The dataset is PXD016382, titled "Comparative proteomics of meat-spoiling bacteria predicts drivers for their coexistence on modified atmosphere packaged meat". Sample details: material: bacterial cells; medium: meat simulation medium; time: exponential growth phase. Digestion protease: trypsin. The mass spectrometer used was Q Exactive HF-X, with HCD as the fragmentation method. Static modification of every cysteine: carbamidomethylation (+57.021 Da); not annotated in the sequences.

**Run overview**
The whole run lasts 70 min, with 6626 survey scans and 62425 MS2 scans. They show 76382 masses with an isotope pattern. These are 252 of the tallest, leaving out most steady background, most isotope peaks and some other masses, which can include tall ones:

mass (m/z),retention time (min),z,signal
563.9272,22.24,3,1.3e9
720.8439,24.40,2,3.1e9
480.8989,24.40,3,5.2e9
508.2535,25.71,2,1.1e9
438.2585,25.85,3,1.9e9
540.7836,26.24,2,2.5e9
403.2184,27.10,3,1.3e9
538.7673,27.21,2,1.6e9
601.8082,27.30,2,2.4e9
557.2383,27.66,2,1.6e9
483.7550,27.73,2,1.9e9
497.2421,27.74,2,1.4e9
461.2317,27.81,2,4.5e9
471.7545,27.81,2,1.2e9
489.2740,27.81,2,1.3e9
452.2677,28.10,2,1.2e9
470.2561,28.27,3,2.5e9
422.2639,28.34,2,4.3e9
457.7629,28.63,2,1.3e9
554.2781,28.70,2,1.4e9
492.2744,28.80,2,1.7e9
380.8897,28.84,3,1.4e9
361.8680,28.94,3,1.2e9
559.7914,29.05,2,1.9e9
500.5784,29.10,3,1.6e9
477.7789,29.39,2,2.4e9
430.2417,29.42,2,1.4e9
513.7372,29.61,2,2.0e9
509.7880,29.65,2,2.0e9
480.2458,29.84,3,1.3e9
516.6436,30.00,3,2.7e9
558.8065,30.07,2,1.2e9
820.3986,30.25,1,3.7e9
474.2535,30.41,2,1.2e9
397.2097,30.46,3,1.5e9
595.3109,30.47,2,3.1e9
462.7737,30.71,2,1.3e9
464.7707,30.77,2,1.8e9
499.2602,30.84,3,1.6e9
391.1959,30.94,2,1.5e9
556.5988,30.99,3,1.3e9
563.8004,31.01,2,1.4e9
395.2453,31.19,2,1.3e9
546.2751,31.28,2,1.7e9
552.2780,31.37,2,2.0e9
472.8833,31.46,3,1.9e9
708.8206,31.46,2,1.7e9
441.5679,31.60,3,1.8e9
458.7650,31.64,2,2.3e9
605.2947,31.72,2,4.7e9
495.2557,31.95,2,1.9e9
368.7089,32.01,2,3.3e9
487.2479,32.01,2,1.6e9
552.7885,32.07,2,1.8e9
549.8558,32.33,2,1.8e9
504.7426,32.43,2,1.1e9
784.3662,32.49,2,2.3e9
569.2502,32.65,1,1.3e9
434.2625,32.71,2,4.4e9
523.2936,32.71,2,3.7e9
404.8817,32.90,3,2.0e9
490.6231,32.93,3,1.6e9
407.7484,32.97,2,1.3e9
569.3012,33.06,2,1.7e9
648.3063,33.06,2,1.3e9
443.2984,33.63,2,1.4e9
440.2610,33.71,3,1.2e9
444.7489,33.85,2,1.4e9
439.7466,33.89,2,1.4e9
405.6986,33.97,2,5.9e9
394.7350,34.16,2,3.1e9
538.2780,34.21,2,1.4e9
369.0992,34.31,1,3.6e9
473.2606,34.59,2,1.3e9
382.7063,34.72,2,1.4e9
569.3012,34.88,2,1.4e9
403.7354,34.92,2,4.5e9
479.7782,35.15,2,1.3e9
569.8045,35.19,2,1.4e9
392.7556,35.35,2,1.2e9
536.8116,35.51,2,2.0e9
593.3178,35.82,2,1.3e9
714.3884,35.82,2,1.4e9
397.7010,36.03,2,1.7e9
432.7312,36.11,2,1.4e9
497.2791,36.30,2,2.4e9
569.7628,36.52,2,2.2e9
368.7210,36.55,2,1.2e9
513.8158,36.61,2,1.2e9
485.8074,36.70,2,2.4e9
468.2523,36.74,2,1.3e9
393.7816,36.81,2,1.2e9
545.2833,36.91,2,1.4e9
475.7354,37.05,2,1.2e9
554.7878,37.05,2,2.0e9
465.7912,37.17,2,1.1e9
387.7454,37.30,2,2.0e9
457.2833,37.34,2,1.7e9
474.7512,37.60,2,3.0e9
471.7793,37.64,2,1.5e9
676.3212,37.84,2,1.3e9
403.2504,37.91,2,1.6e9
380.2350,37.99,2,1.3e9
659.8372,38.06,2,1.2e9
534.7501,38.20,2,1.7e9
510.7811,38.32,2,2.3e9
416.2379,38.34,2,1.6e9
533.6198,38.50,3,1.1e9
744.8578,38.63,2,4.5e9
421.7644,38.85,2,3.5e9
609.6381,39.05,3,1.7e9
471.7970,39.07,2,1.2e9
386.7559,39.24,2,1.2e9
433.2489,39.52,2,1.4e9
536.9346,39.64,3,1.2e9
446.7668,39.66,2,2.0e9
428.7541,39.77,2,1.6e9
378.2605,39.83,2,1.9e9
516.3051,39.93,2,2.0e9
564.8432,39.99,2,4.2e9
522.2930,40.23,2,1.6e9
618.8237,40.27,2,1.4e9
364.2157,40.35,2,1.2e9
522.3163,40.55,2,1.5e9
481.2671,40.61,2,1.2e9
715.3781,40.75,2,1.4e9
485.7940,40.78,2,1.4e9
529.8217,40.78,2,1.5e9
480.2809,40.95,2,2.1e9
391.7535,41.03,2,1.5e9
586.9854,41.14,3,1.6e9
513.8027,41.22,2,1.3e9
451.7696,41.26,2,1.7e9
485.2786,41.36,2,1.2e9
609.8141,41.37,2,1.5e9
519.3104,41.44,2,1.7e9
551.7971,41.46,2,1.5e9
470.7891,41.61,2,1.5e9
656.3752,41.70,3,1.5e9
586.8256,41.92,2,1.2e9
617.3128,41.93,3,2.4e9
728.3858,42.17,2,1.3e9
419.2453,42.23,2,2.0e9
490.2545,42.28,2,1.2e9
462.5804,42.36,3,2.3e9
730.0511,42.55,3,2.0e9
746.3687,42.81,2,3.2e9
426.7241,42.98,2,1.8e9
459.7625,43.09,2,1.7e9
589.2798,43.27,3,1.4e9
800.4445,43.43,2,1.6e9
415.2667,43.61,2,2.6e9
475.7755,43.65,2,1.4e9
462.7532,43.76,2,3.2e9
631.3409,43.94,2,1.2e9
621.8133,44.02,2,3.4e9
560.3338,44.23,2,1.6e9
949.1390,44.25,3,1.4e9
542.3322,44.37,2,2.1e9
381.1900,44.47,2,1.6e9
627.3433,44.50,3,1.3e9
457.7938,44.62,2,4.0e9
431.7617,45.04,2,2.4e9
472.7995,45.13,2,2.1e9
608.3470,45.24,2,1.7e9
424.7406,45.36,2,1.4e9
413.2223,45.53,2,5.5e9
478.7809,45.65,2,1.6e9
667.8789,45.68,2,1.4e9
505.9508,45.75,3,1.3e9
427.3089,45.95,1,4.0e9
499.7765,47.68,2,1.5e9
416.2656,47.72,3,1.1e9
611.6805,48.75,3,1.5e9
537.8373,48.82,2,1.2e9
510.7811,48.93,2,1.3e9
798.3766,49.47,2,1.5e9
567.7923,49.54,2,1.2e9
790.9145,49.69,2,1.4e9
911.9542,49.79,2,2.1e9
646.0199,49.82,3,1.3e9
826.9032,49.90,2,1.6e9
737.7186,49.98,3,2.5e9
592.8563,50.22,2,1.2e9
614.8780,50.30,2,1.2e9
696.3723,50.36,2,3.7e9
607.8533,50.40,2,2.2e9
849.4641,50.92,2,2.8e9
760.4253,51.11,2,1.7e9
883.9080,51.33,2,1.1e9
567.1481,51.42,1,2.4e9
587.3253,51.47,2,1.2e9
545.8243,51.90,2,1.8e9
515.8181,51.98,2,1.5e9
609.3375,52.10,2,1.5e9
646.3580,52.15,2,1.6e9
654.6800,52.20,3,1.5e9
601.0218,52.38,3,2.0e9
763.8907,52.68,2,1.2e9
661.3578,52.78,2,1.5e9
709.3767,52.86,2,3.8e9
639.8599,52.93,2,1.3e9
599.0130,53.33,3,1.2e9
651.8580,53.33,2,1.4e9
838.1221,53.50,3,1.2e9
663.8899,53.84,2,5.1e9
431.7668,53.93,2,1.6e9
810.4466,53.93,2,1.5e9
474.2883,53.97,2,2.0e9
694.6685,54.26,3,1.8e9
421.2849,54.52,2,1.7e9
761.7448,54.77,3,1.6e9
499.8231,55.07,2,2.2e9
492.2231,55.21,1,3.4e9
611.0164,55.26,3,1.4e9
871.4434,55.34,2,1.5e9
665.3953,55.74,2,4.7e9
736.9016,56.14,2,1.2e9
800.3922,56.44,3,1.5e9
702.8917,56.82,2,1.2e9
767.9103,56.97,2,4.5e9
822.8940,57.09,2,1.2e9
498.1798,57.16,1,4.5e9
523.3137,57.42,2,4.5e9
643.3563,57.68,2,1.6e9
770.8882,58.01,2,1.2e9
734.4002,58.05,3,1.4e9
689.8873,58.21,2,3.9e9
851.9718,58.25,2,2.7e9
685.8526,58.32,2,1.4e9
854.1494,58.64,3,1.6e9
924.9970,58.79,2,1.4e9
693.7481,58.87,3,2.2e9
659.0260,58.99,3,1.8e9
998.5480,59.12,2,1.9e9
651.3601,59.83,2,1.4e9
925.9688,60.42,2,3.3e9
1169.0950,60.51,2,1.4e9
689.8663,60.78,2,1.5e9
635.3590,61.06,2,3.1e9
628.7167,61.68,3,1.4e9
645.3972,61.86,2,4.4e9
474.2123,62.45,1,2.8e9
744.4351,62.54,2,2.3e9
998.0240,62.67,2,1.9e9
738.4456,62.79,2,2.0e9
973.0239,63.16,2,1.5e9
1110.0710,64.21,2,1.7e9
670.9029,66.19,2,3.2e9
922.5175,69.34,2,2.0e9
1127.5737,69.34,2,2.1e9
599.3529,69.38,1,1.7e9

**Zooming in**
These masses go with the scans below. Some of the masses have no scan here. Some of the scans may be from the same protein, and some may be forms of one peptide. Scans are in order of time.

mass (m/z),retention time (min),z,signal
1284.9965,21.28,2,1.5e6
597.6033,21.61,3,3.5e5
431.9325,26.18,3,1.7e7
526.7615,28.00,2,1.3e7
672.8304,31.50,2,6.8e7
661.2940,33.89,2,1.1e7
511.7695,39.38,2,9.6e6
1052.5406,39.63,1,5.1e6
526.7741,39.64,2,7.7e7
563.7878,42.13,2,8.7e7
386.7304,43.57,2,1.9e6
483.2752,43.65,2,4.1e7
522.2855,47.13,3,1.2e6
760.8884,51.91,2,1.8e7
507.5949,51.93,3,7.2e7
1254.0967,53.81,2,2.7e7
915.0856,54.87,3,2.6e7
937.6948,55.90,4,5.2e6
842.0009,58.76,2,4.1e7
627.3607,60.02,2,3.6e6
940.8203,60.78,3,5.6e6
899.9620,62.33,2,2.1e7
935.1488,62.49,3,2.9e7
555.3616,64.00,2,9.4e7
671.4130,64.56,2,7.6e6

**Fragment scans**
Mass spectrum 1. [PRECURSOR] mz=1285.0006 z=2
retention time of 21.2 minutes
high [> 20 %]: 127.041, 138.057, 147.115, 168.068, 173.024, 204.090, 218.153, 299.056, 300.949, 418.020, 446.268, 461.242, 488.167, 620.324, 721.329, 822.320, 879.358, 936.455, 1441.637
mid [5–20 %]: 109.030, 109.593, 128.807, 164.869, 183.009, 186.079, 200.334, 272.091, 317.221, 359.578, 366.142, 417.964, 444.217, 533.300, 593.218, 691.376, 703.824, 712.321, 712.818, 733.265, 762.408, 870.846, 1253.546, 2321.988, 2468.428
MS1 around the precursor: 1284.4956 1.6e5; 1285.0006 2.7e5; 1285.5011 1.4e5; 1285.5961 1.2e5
Best candidate: no reliable match

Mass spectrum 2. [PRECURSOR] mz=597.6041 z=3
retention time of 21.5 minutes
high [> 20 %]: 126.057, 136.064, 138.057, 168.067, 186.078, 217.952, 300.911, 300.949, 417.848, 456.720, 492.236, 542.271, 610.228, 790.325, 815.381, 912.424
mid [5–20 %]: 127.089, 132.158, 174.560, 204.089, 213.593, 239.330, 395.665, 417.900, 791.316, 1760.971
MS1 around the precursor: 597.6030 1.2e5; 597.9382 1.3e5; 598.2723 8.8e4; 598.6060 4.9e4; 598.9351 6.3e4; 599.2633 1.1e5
Best candidate: not identified

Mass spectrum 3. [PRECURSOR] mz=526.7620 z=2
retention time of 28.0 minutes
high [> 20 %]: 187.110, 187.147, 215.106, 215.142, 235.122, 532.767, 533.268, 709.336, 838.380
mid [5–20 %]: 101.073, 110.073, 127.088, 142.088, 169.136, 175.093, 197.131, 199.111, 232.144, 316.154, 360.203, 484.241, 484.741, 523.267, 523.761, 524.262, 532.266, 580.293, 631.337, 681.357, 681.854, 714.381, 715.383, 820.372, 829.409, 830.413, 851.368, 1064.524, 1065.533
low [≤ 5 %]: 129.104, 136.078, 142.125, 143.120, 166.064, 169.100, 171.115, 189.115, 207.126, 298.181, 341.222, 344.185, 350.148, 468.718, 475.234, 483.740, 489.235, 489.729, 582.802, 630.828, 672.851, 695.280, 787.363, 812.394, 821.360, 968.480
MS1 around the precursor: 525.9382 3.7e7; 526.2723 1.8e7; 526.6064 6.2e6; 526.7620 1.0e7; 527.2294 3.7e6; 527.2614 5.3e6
Best candidate: TIEEGYQGR
How sure: 0.99
Source protein: Amidohydrolase family protein (RAK27_17035, A0AAW9K3I4)
Ion assignments: 232.144 y2; 360.203 y3; 523.267 y4; 580.293 y5; 709.336 y6; 838.380 y7; 215.142 b2; 344.185 b3; 820.372 y7-18; 821.360 y7-17; 197.131 b2-18; 187.147 a2; 101.073 Imm-Q; 136.078 Imm-Y

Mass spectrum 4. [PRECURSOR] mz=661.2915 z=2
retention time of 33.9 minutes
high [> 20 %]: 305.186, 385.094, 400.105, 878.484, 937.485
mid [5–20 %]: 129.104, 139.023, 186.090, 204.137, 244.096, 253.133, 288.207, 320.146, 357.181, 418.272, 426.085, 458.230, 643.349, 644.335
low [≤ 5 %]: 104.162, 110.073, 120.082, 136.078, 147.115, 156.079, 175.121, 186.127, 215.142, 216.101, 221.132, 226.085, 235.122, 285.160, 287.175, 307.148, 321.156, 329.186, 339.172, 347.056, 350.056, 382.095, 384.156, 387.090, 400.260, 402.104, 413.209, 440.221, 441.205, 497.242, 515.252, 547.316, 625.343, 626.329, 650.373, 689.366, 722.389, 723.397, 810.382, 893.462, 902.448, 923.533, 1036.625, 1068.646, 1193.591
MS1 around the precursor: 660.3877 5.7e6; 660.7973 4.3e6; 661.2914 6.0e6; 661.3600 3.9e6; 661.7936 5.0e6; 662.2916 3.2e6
Best candidate: no confident match

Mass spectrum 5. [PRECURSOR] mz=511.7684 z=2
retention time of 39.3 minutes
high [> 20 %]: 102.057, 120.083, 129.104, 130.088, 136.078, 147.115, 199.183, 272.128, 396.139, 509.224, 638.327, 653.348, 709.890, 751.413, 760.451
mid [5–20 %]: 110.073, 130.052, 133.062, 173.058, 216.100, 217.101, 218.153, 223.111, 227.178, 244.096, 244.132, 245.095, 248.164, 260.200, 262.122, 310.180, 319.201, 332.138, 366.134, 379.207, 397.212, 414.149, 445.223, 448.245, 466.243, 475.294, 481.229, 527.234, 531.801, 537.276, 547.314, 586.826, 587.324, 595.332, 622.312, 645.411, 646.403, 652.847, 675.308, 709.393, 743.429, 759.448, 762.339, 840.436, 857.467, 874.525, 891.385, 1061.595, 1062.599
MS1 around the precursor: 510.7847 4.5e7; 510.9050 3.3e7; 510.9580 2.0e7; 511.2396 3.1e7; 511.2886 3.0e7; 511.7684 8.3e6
Best candidate: DGVLTASMTK
How sure: 0.99
Source protein: Type III restriction-modification system methylation subunit (mod, A0A1Z5AXG4)
Ion assignments: 147.115 y1; 248.164 y2; 379.207 y3; 466.243 y4; 537.276 y5; 638.327 y6; 751.413 y7; 173.058 b2; 272.128 b3; 129.104 y1-18; 130.088 y1-17; 244.132 a3
Probable co-eluting peptide: EM[Oxidation]HLLESYDSYK [z=3] - 310.180 y2; 397.212 y3; 414.149 b3; 527.234 b4; 675.308 y5; 762.339 y6; 891.385 y7

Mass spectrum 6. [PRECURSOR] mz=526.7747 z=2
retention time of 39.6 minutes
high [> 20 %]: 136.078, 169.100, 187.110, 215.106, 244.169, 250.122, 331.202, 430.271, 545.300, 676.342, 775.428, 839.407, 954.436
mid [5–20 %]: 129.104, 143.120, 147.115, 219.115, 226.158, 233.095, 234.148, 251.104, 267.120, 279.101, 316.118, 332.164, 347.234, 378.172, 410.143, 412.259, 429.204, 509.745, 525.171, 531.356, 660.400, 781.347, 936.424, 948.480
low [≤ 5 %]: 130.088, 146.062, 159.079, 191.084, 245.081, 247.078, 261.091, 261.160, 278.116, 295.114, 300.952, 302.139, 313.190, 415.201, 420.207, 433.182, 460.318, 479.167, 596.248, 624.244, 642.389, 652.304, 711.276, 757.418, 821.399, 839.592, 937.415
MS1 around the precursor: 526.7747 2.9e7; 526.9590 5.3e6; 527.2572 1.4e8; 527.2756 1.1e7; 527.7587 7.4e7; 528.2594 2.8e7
Best candidate: NYDEALLSK
How sure: 0.99
Source protein: Type III restriction-modification system methylation subunit (mod, A0A1Z5AXG4)
Ion assignments: 147.115 y1; 234.148 y2; 347.234 y3; 460.318 y4; 531.356 y5; 660.400 y6; 775.428 y7; 278.116 b2; 129.104 y1-18; 130.088 y1-17; 642.389 y6-18; 757.418 y7-18; 261.091 b2-17; 250.122 a2; 316.118 internal DEA; 429.204 internal DEAL; 136.078 Imm-Y
Probable co-eluting peptide: VDYMDVSPK [z=2] - 215.106 b2; 244.169 y2; 331.202 y3; 378.172 b3; 430.271 y4; 545.300 y5; 624.244 b5; 676.342 y6; 839.407 y7; 954.436 y8

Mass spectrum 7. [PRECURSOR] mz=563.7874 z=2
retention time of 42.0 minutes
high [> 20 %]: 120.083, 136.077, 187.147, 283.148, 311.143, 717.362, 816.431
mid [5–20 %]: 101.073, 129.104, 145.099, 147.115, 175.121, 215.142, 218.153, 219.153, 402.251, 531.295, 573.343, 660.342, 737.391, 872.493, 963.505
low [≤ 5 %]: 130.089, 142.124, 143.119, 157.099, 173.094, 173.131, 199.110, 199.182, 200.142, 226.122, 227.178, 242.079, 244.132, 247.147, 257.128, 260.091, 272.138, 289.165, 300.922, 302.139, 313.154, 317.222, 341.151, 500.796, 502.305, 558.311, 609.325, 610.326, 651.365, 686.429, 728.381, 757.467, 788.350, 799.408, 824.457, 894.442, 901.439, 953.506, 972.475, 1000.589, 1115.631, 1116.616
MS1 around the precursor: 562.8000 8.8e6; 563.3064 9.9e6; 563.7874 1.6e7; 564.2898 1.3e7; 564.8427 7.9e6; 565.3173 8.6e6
Best candidate: YFVGEELNR
How sure: 0.99
Source protein: Type III restriction-modification system methylation subunit (mod, A0A1Z5AXG4)
Ion assignments: 175.121 y1; 289.165 y2; 402.251 y3; 531.295 y4; 660.342 y5; 717.362 y6; 816.431 y7; 963.505 y8; 311.143 b2; 272.138 y2-17; 799.408 y7-17; 283.148 a2; 129.104 internal VG-28; 157.099 internal VG; 219.153 internal FV-28; 247.147 internal FV; 120.083 Imm-F; 136.077 Imm-Y
Probable co-eluting peptide: TIGDSVDKDAIANAVAK [z=3] - 147.115 y1; 215.142 b2; 218.153 y2; 317.222 y3; 502.305 y5; 573.343 y6; 686.429 y7; 757.467 y8; 872.493 y9; 1000.589 y10

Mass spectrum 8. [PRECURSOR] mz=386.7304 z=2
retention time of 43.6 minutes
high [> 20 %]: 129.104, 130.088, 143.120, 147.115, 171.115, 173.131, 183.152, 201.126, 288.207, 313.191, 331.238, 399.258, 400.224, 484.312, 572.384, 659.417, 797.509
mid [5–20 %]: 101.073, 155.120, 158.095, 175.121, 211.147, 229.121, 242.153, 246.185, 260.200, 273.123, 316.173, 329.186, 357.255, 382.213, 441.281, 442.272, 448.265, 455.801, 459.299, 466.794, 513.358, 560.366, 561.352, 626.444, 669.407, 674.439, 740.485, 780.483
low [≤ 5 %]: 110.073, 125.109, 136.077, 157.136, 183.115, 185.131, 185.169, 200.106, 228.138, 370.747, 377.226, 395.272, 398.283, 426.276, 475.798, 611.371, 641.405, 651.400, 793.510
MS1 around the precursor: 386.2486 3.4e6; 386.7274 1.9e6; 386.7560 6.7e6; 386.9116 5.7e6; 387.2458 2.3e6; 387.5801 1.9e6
Best candidate: unknown

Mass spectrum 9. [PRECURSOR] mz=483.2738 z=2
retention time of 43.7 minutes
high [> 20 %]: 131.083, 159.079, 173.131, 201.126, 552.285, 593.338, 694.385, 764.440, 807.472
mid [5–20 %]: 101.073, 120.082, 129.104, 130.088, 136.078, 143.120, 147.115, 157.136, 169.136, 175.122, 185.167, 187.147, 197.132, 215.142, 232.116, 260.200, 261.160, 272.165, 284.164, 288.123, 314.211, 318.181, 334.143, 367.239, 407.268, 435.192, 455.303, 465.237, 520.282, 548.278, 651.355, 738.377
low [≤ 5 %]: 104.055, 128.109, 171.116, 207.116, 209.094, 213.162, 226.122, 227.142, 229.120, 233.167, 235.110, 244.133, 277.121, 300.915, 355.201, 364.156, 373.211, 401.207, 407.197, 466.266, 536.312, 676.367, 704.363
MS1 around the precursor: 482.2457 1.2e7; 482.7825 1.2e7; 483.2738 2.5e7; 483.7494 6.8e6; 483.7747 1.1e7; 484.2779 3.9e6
Best candidate: SAITGEFIK
How sure: 0.99
Source protein: ABC transporter permease (RAK27_06870, A0AAW9K3U4)
Ion assignments: 147.115 y1; 260.200 y2; 407.268 y3; 536.312 y4; 593.338 y5; 694.385 y6; 807.472 y7; 159.079 b2; 272.165 b3; 373.211 b4; 129.104 y1-18; 130.088 y1-17; 676.367 y6-18; 355.201 b4-18; 131.083 a2; 288.123 internal TGE; 334.143 internal GEF; 401.207 internal ITGE; 435.192 internal TGEF; 120.082 Imm-F

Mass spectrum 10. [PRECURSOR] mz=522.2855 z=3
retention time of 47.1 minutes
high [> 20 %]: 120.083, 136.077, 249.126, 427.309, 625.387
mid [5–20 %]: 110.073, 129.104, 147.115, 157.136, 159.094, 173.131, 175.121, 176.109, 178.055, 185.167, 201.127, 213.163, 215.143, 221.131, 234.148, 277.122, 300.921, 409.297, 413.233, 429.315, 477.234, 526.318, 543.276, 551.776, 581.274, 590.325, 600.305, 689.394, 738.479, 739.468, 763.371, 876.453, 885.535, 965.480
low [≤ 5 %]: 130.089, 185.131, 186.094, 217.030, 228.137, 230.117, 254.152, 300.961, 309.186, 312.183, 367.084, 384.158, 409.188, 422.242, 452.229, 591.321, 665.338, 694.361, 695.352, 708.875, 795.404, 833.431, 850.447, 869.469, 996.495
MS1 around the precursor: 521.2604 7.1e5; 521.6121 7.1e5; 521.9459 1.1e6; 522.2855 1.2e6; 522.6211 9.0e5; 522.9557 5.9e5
Best candidate: KDDIAGYLVINESK
How sure: 0.99
Source protein: ABC transporter permease (RAK27_06870, A0AAW9K3U4)
Ion assignments: 147.115 y1; 234.148 y2; 477.234 y4; 590.325 y5; 689.394 y6; 543.276 b5; 600.305 b6; 763.371 b7; 876.453 b8; 129.104 y1-18; 130.089 y1-17; 230.117 y4-18^2; 136.077 Imm-Y

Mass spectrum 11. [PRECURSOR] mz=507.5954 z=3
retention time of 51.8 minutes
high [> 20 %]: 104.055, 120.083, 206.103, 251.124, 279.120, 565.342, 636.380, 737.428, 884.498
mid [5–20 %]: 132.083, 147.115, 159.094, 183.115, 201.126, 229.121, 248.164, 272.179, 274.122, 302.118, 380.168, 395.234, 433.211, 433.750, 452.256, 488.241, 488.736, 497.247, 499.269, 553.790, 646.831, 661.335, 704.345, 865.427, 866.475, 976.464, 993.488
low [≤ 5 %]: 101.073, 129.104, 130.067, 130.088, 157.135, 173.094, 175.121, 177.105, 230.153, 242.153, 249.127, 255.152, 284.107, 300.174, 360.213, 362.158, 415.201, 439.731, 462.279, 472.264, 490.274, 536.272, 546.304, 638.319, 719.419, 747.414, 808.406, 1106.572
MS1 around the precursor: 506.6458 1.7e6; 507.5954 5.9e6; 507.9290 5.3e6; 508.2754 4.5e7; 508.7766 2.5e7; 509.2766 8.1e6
Best candidate: IDWLQGFDENKR
How sure: 0.99
Source protein: Type III restriction-modification system methylation subunit (mod, A0A1Z5AXG4)
Ion assignments: 175.121 y1; 546.304 y4; 661.335 y5; 808.406 y6; 865.427 y7; 993.488 y8; 497.247 y8^2; 1106.572 y9; 553.790 y9^2; 646.831 y10^2; 704.345 y11^2; 229.121 b2; 415.201 b3; 976.464 y8-17; 488.241 y8-18^2; 488.736 y8-17^2; 638.319 y10-17^2; 201.126 a2; 101.073 Imm-Q; 120.083 Imm-F; 159.094 Imm-W
Probable co-eluting peptide: MFTALGFTK [z=2] - 147.115 y1; 248.164 y2; 279.120 b2; 380.168 b3; 395.234 y3; 452.256 y4; 565.342 y5; 636.380 y6; 737.428 y7; 884.498 y8

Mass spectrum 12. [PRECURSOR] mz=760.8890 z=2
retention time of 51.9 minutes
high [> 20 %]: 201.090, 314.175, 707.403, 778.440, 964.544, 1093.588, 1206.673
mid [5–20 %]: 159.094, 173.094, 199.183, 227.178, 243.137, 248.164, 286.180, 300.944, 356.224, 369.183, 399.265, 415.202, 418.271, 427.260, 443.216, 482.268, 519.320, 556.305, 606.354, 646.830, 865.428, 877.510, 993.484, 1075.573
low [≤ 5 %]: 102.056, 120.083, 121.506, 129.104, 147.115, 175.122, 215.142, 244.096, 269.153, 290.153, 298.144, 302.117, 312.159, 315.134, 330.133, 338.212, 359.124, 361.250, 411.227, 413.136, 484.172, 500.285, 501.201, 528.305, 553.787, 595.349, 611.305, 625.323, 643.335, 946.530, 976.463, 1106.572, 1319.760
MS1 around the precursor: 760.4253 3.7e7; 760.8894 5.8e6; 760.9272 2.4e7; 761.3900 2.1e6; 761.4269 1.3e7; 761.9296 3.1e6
Same neutral mass as scan 11, in a different charge state and at about the same time. Shared peaks include scan 11's b3, y1, y7, y8, y9, y9^2 and y10^2.
Best candidate: IDWLQGFDENKR
How sure: 0.90
Source protein: Type III restriction-modification system methylation subunit (mod, A0A1Z5AXG4)
Ion assignments: 175.122 y1; 865.428 y7; 993.484 y8; 1106.572 y9; 553.787 y9^2; 646.830 y10^2; 415.202 b3; 976.463 y8-17; 102.056 Imm-E; 120.083 Imm-F; 159.094 Imm-W
Probable co-eluting peptide: AELIESVATSTGLTK [z=2] - 147.115 y1; 201.090 b2; 248.164 y2; 314.175 b3; 361.250 y3; 418.271 y4; 427.260 b4; 519.320 y5; 556.305 b5; 606.354 y6; 643.335 b6; 707.403 y7; 778.440 y8; 877.510 y9; 964.544 y10; 1093.588 y11; 1206.673 y12; 1319.760 y13

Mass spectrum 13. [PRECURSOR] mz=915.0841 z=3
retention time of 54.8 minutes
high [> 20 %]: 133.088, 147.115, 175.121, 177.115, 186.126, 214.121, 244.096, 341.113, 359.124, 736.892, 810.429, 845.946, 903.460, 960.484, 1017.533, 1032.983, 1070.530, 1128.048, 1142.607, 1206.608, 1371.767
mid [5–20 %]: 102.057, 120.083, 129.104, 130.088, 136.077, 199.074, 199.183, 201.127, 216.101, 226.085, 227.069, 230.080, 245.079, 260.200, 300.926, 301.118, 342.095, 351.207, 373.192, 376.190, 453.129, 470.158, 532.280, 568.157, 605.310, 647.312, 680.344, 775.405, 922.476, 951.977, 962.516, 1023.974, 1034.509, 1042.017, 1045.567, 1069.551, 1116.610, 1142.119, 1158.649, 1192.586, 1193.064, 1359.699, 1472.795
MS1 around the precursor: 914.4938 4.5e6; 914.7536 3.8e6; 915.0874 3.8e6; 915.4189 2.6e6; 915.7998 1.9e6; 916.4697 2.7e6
Best candidate: EDNEDGYDDAFLNEVIEKDEIDR
How sure: 0.99
Source protein: Type III restriction-modification system methylation subunit (mod, A0A1Z5AXG4)
Ion assignments: 175.121 y1; 532.280 y4; 647.312 y5; 775.405 y6; 1017.533 y8; 1116.610 y9; 1359.699 y11; 680.344 y11^2; 736.892 y12^2; 810.429 y13^2; 845.946 y14^2; 903.460 y15^2; 1193.064 y20^2; 245.079 b2; 359.124 b3; 951.977 y16-18^2; 227.069 b2-18; 341.113 b3-18; 342.095 b3-17; 470.158 b4-18; 102.057 a1; 120.083 Imm-F; 136.077 Imm-Y

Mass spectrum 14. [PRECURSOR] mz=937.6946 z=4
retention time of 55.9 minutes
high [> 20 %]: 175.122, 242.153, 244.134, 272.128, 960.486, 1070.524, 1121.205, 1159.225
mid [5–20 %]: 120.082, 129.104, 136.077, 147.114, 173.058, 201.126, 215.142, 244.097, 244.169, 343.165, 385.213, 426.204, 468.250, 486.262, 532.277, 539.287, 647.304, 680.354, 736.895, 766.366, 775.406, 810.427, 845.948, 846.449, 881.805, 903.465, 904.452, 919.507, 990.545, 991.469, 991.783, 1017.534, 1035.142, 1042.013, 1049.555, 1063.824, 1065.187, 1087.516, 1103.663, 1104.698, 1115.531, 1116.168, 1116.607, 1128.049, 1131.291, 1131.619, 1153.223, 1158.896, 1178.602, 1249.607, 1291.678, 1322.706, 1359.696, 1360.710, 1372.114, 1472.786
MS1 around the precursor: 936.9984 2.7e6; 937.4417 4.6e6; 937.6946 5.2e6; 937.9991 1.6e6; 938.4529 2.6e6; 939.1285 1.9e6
Best candidate: DGVLTASMTKEDNEDGYDDAFLNEVIEKDEIDR as its M+1 isotope
How sure: 0.98
Source protein: Type III restriction-modification system methylation subunit (mod, A0A1Z5AXG4)
Ion assignments: 175.122 y1; 532.277 y4; 647.304 y5; 775.406 y6; 904.452 y7; 1017.534 y8; 1116.607 y9; 1359.696 y11; 680.354 y11^2; 1472.786 y12; 736.895 y12^2; 810.427 y13^2; 845.948 y14^2; 903.465 y15^2; 1372.114 y23^2; 991.469 y25^3; 1035.142 y26^3; 173.058 b2; 272.128 b3; 385.213 b4; 486.262 b5; 468.250 b5-18; 539.287 b6-18; 244.134 a3; 215.142 internal LT; 244.097 internal NE; 343.165 internal NEV; 120.082 Imm-F; 136.077 Imm-Y; 846.449 y14^2 M+1; 1360.710 y11 M+1

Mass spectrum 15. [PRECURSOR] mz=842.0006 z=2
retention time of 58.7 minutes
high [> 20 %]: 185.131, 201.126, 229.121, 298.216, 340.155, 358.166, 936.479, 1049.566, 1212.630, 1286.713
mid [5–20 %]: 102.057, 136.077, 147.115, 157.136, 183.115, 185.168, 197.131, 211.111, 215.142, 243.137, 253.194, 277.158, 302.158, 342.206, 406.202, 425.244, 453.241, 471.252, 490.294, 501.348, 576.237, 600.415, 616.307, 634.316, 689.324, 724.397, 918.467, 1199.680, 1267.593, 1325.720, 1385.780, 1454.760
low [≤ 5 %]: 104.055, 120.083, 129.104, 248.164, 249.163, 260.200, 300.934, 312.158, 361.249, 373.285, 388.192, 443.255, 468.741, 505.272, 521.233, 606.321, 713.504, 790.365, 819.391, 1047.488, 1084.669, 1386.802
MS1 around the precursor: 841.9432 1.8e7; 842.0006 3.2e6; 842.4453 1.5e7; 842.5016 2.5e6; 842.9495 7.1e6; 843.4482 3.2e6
Best candidate: IAIVSDNQEIVQLLK
How sure: 0.99
Source protein: ABC transporter permease (RAK27_06870, A0AAW9K3U4)
Ion assignments: 147.115 y1; 260.200 y2; 373.285 y3; 501.348 y4; 600.415 y5; 713.504 y6; 1199.680 y10; 1286.713 y11; 1385.780 y12; 185.131 b2; 298.216 b3; 129.104 y1-18; 157.136 a2; 102.057 Imm-E

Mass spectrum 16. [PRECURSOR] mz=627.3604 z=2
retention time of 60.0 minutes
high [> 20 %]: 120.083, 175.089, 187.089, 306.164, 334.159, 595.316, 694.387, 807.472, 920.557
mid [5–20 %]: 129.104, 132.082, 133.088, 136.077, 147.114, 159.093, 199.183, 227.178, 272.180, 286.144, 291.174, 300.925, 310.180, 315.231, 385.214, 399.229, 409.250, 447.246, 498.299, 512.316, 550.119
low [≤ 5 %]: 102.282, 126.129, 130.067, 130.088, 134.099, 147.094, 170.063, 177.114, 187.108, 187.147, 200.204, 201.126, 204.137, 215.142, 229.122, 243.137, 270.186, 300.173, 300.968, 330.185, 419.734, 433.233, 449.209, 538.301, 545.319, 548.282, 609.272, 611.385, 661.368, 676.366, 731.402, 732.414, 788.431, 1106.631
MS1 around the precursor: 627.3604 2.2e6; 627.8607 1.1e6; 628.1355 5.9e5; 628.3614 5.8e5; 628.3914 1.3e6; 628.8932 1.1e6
Best candidate: FWIIVGEVYK
How sure: 0.99
Source protein: ABC transporter permease (RAK27_06870, A0AAW9K3U4)
Ion assignments: 147.114 y1; 310.180 y2; 409.250 y3; 595.316 y5; 694.387 y6; 807.472 y7; 920.557 y8; 1106.631 y9; 334.159 b2; 447.246 b3; 129.104 y1-18; 130.088 y1-17; 306.164 a2; 199.183 internal II-28; 201.126 internal EV-28; 227.178 internal II; 229.122 internal EV; 270.186 internal IVG; 272.180 internal WI-28; 286.144 internal VGE; 300.173 internal WI; 385.214 internal VGEV; 399.229 internal IVGE; 449.209 internal GEVY; 120.083 Imm-F; 136.077 Imm-Y; 159.093 Imm-W

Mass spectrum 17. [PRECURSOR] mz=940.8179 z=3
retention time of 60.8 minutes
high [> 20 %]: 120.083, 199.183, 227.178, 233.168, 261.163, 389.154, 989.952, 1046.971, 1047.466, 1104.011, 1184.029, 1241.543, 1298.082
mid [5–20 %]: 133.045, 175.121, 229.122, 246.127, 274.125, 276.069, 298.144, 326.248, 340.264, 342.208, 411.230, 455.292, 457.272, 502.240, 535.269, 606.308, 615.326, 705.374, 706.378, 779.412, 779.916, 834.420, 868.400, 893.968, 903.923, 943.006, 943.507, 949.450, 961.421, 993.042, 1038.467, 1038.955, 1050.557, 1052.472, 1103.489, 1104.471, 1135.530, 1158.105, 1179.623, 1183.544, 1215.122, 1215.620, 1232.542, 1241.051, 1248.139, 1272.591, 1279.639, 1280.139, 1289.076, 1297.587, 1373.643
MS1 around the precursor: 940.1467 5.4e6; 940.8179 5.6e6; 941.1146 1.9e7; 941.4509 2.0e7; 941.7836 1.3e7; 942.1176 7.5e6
Best candidate: no peptide assigned

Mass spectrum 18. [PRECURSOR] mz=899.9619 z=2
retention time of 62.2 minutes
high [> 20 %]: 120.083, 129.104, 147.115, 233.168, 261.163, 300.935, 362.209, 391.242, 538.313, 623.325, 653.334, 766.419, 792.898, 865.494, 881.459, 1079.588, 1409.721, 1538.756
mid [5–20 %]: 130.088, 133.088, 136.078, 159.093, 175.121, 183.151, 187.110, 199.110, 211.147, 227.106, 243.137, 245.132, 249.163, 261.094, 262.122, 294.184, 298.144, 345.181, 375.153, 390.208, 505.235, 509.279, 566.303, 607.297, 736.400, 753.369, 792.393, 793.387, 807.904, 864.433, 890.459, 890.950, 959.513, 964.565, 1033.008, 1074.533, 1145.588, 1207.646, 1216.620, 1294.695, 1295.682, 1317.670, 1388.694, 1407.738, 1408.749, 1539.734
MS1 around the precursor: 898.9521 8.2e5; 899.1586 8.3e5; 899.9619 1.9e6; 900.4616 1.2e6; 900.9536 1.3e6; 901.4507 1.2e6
Best candidate: FLQ[Deamidated]DSQDVVLDFPFK
How sure: 0.99
Source protein: Type III restriction-modification system methylation subunit (mod, A0A1Z5AXG4)
Ion assignments: 147.115 y1; 294.184 y2; 391.242 y3; 538.313 y4; 653.334 y5; 766.419 y6; 865.494 y7; 964.565 y8; 1079.588 y9; 1207.646 y10; 1294.695 y11; 1409.721 y12; 1538.756 y13; 261.163 b2; 390.208 b3; 505.235 b4; 129.104 y1-18; 130.088 y1-17; 233.168 a2; 362.209 a3; 890.950 precursor-18^2; 243.137 internal LQ[Deamidated]; 245.132 internal FP; 120.083 Imm-F

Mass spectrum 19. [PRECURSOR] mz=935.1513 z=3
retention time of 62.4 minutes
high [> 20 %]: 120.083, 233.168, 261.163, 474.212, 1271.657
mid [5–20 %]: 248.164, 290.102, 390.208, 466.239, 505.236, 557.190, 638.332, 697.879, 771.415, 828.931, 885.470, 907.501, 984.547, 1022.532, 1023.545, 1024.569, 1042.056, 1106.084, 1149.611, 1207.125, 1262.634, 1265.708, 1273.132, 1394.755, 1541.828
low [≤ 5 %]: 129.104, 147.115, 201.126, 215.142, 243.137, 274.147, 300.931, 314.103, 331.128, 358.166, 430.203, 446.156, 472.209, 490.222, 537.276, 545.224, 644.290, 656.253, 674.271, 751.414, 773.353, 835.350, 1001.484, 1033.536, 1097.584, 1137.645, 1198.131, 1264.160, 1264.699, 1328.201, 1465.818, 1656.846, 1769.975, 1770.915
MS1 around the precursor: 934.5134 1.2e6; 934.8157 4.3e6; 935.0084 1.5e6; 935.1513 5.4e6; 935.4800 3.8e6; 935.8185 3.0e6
Best candidate: FLQ[Deamidated]DSQDVVLDFPFKDGVLTASMTK as its M+1 isotope
How sure: 0.90
Source protein: Type III restriction-modification system methylation subunit (mod, A0A1Z5AXG4)
Ion assignments: 147.115 y1; 248.164 y2; 466.239 y4; 537.276 y5; 638.332 y6; 751.414 y7; 907.501 y9; 1022.532 y10; 1394.755 y13; 697.879 y13^2; 1541.828 y14; 771.415 y14^2; 1656.846 y15; 828.931 y15^2; 885.470 y16^2; 984.547 y18^2; 1042.056 y19^2; 1106.084 y20^2; 1149.611 y21^2; 1207.125 y22^2; 261.163 b2; 390.208 b3; 505.236 b4; 835.350 b7; 129.104 y1-18; 1033.536 y19-17^2; 1097.584 y20-17^2; 1262.634 y23-18^2; 233.168 a2; 215.142 internal LT; 243.137 internal LQ[Deamidated]; 331.128 internal DSQ; 358.166 internal LQ[Deamidated]D; 446.156 internal DSQD; 120.083 Imm-F; 1023.545 y10 M+1

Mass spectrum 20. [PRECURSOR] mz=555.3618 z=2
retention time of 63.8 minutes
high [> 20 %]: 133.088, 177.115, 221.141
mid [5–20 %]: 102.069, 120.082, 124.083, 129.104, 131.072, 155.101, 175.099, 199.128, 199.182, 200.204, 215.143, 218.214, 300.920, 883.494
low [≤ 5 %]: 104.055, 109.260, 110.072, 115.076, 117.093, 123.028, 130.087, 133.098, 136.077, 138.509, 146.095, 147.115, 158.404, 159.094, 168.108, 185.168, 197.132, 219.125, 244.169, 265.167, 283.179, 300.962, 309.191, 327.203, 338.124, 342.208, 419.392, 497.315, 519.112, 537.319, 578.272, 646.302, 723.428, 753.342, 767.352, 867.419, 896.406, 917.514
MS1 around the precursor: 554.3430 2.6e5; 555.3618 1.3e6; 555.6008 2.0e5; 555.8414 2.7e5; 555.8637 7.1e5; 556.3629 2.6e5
Best candidate: unknown

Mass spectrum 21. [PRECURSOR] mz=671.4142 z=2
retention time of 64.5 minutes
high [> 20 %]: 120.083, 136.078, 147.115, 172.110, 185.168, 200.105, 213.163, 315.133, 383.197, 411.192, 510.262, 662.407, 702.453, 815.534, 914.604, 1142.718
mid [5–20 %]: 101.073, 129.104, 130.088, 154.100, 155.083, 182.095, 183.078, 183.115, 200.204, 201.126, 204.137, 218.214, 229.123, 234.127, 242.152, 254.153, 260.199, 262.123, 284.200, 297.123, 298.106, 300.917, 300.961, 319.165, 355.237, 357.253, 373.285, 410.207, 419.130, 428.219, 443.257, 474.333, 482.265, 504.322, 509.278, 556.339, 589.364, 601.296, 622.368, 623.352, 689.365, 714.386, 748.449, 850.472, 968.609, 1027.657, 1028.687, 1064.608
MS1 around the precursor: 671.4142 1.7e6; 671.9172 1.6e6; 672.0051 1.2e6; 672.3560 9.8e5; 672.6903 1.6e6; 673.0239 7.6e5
Best candidate: QADLVLLDTLLK
How sure: 0.99
Source protein: Amidohydrolase family protein (RAK27_17035, A0AAW9K3I4)
Ion assignments: 147.115 y1; 260.199 y2; 373.285 y3; 474.333 y4; 589.364 y5; 702.453 y6; 815.534 y7; 914.604 y8; 1142.718 y10; 200.105 b2; 315.133 b3; 428.219 b4; 129.104 y1-18; 130.088 y1-17; 182.095 b2-18; 183.078 b2-17; 297.123 b3-18; 298.106 b3-17; 410.207 b4-18; 411.192 b4-17; 509.278 b5-18; 510.262 b5-17; 622.368 b6-18; 623.352 b6-17; 850.472 b8-18; 1064.608 b10-18; 101.073 a1; 172.110 a2; 662.407 precursor-18^2; 185.168 internal LV-28; 201.126 internal DL-28; 213.163 internal LV; 229.123 internal DL; 443.257 internal LLDT

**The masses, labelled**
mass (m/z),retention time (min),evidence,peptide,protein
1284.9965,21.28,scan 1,unassigned,-
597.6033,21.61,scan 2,unassigned,-
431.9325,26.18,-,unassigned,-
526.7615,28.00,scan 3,TIEEGYQGR,Amidohydrolase family protein (A0AAW9K3I4)
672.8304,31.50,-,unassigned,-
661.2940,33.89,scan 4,unassigned,-
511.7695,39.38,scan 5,DGVLTASMTK,mod
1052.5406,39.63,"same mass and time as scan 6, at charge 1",NYDEALLSK,mod
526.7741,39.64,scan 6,NYDEALLSK,mod
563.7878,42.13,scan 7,YFVGEELNR,mod
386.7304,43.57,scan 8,unassigned,-
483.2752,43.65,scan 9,SAITGEFIK,ABC transporter permease (A0AAW9K3U4)
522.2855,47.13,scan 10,KDDIAGYLVINESK,ABC transporter permease (A0AAW9K3U4)
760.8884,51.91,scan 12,IDWLQGFDENKR,mod
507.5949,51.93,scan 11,IDWLQGFDENKR,mod
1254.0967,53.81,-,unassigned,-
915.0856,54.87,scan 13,EDNEDGYDDAFLNEVIEKDEIDR,mod
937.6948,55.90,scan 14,DGVLTASMTKEDNEDGYDDAFLNEVIEKDEIDR as its M+1 isotope,mod
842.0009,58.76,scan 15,IAIVSDNQEIVQLLK,ABC transporter permease (A0AAW9K3U4)
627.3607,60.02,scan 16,FWIIVGEVYK,ABC transporter permease (A0AAW9K3U4)
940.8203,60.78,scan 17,unassigned,-
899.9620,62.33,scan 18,FLQ[Deamidated]DSQDVVLDFPFK,mod
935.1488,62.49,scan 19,FLQ[Deamidated]DSQDVVLDFPFKDGVLTASMTK as its M+1 isotope,mod
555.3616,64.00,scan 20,unassigned,-
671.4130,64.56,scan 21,QADLVLLDTLLK,Amidohydrolase family protein (A0AAW9K3I4)

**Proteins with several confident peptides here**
- Scans 3 and 21: 2 peptides of Amidohydrolase family protein (RAK27_17035, A0AAW9K3I4). These scans cover residues 225-233 and 365-376 of its 407 residues.
- Scans 5, 6, 7, 11, 12, 13, 14, 18 and 19: 8 peptides of Type III restriction-modification system methylation subunit (mod, A0A1Z5AXG4). These scans cover residues 8-16, 25-33, 88-135 and 581-592 of its 635 residues.
- Scans 9, 10, 15 and 16: 4 peptides of ABC transporter permease (RAK27_06870, A0AAW9K3U4). These scans cover residues 4-13, 51-65 and 89-111 of its 419 residues.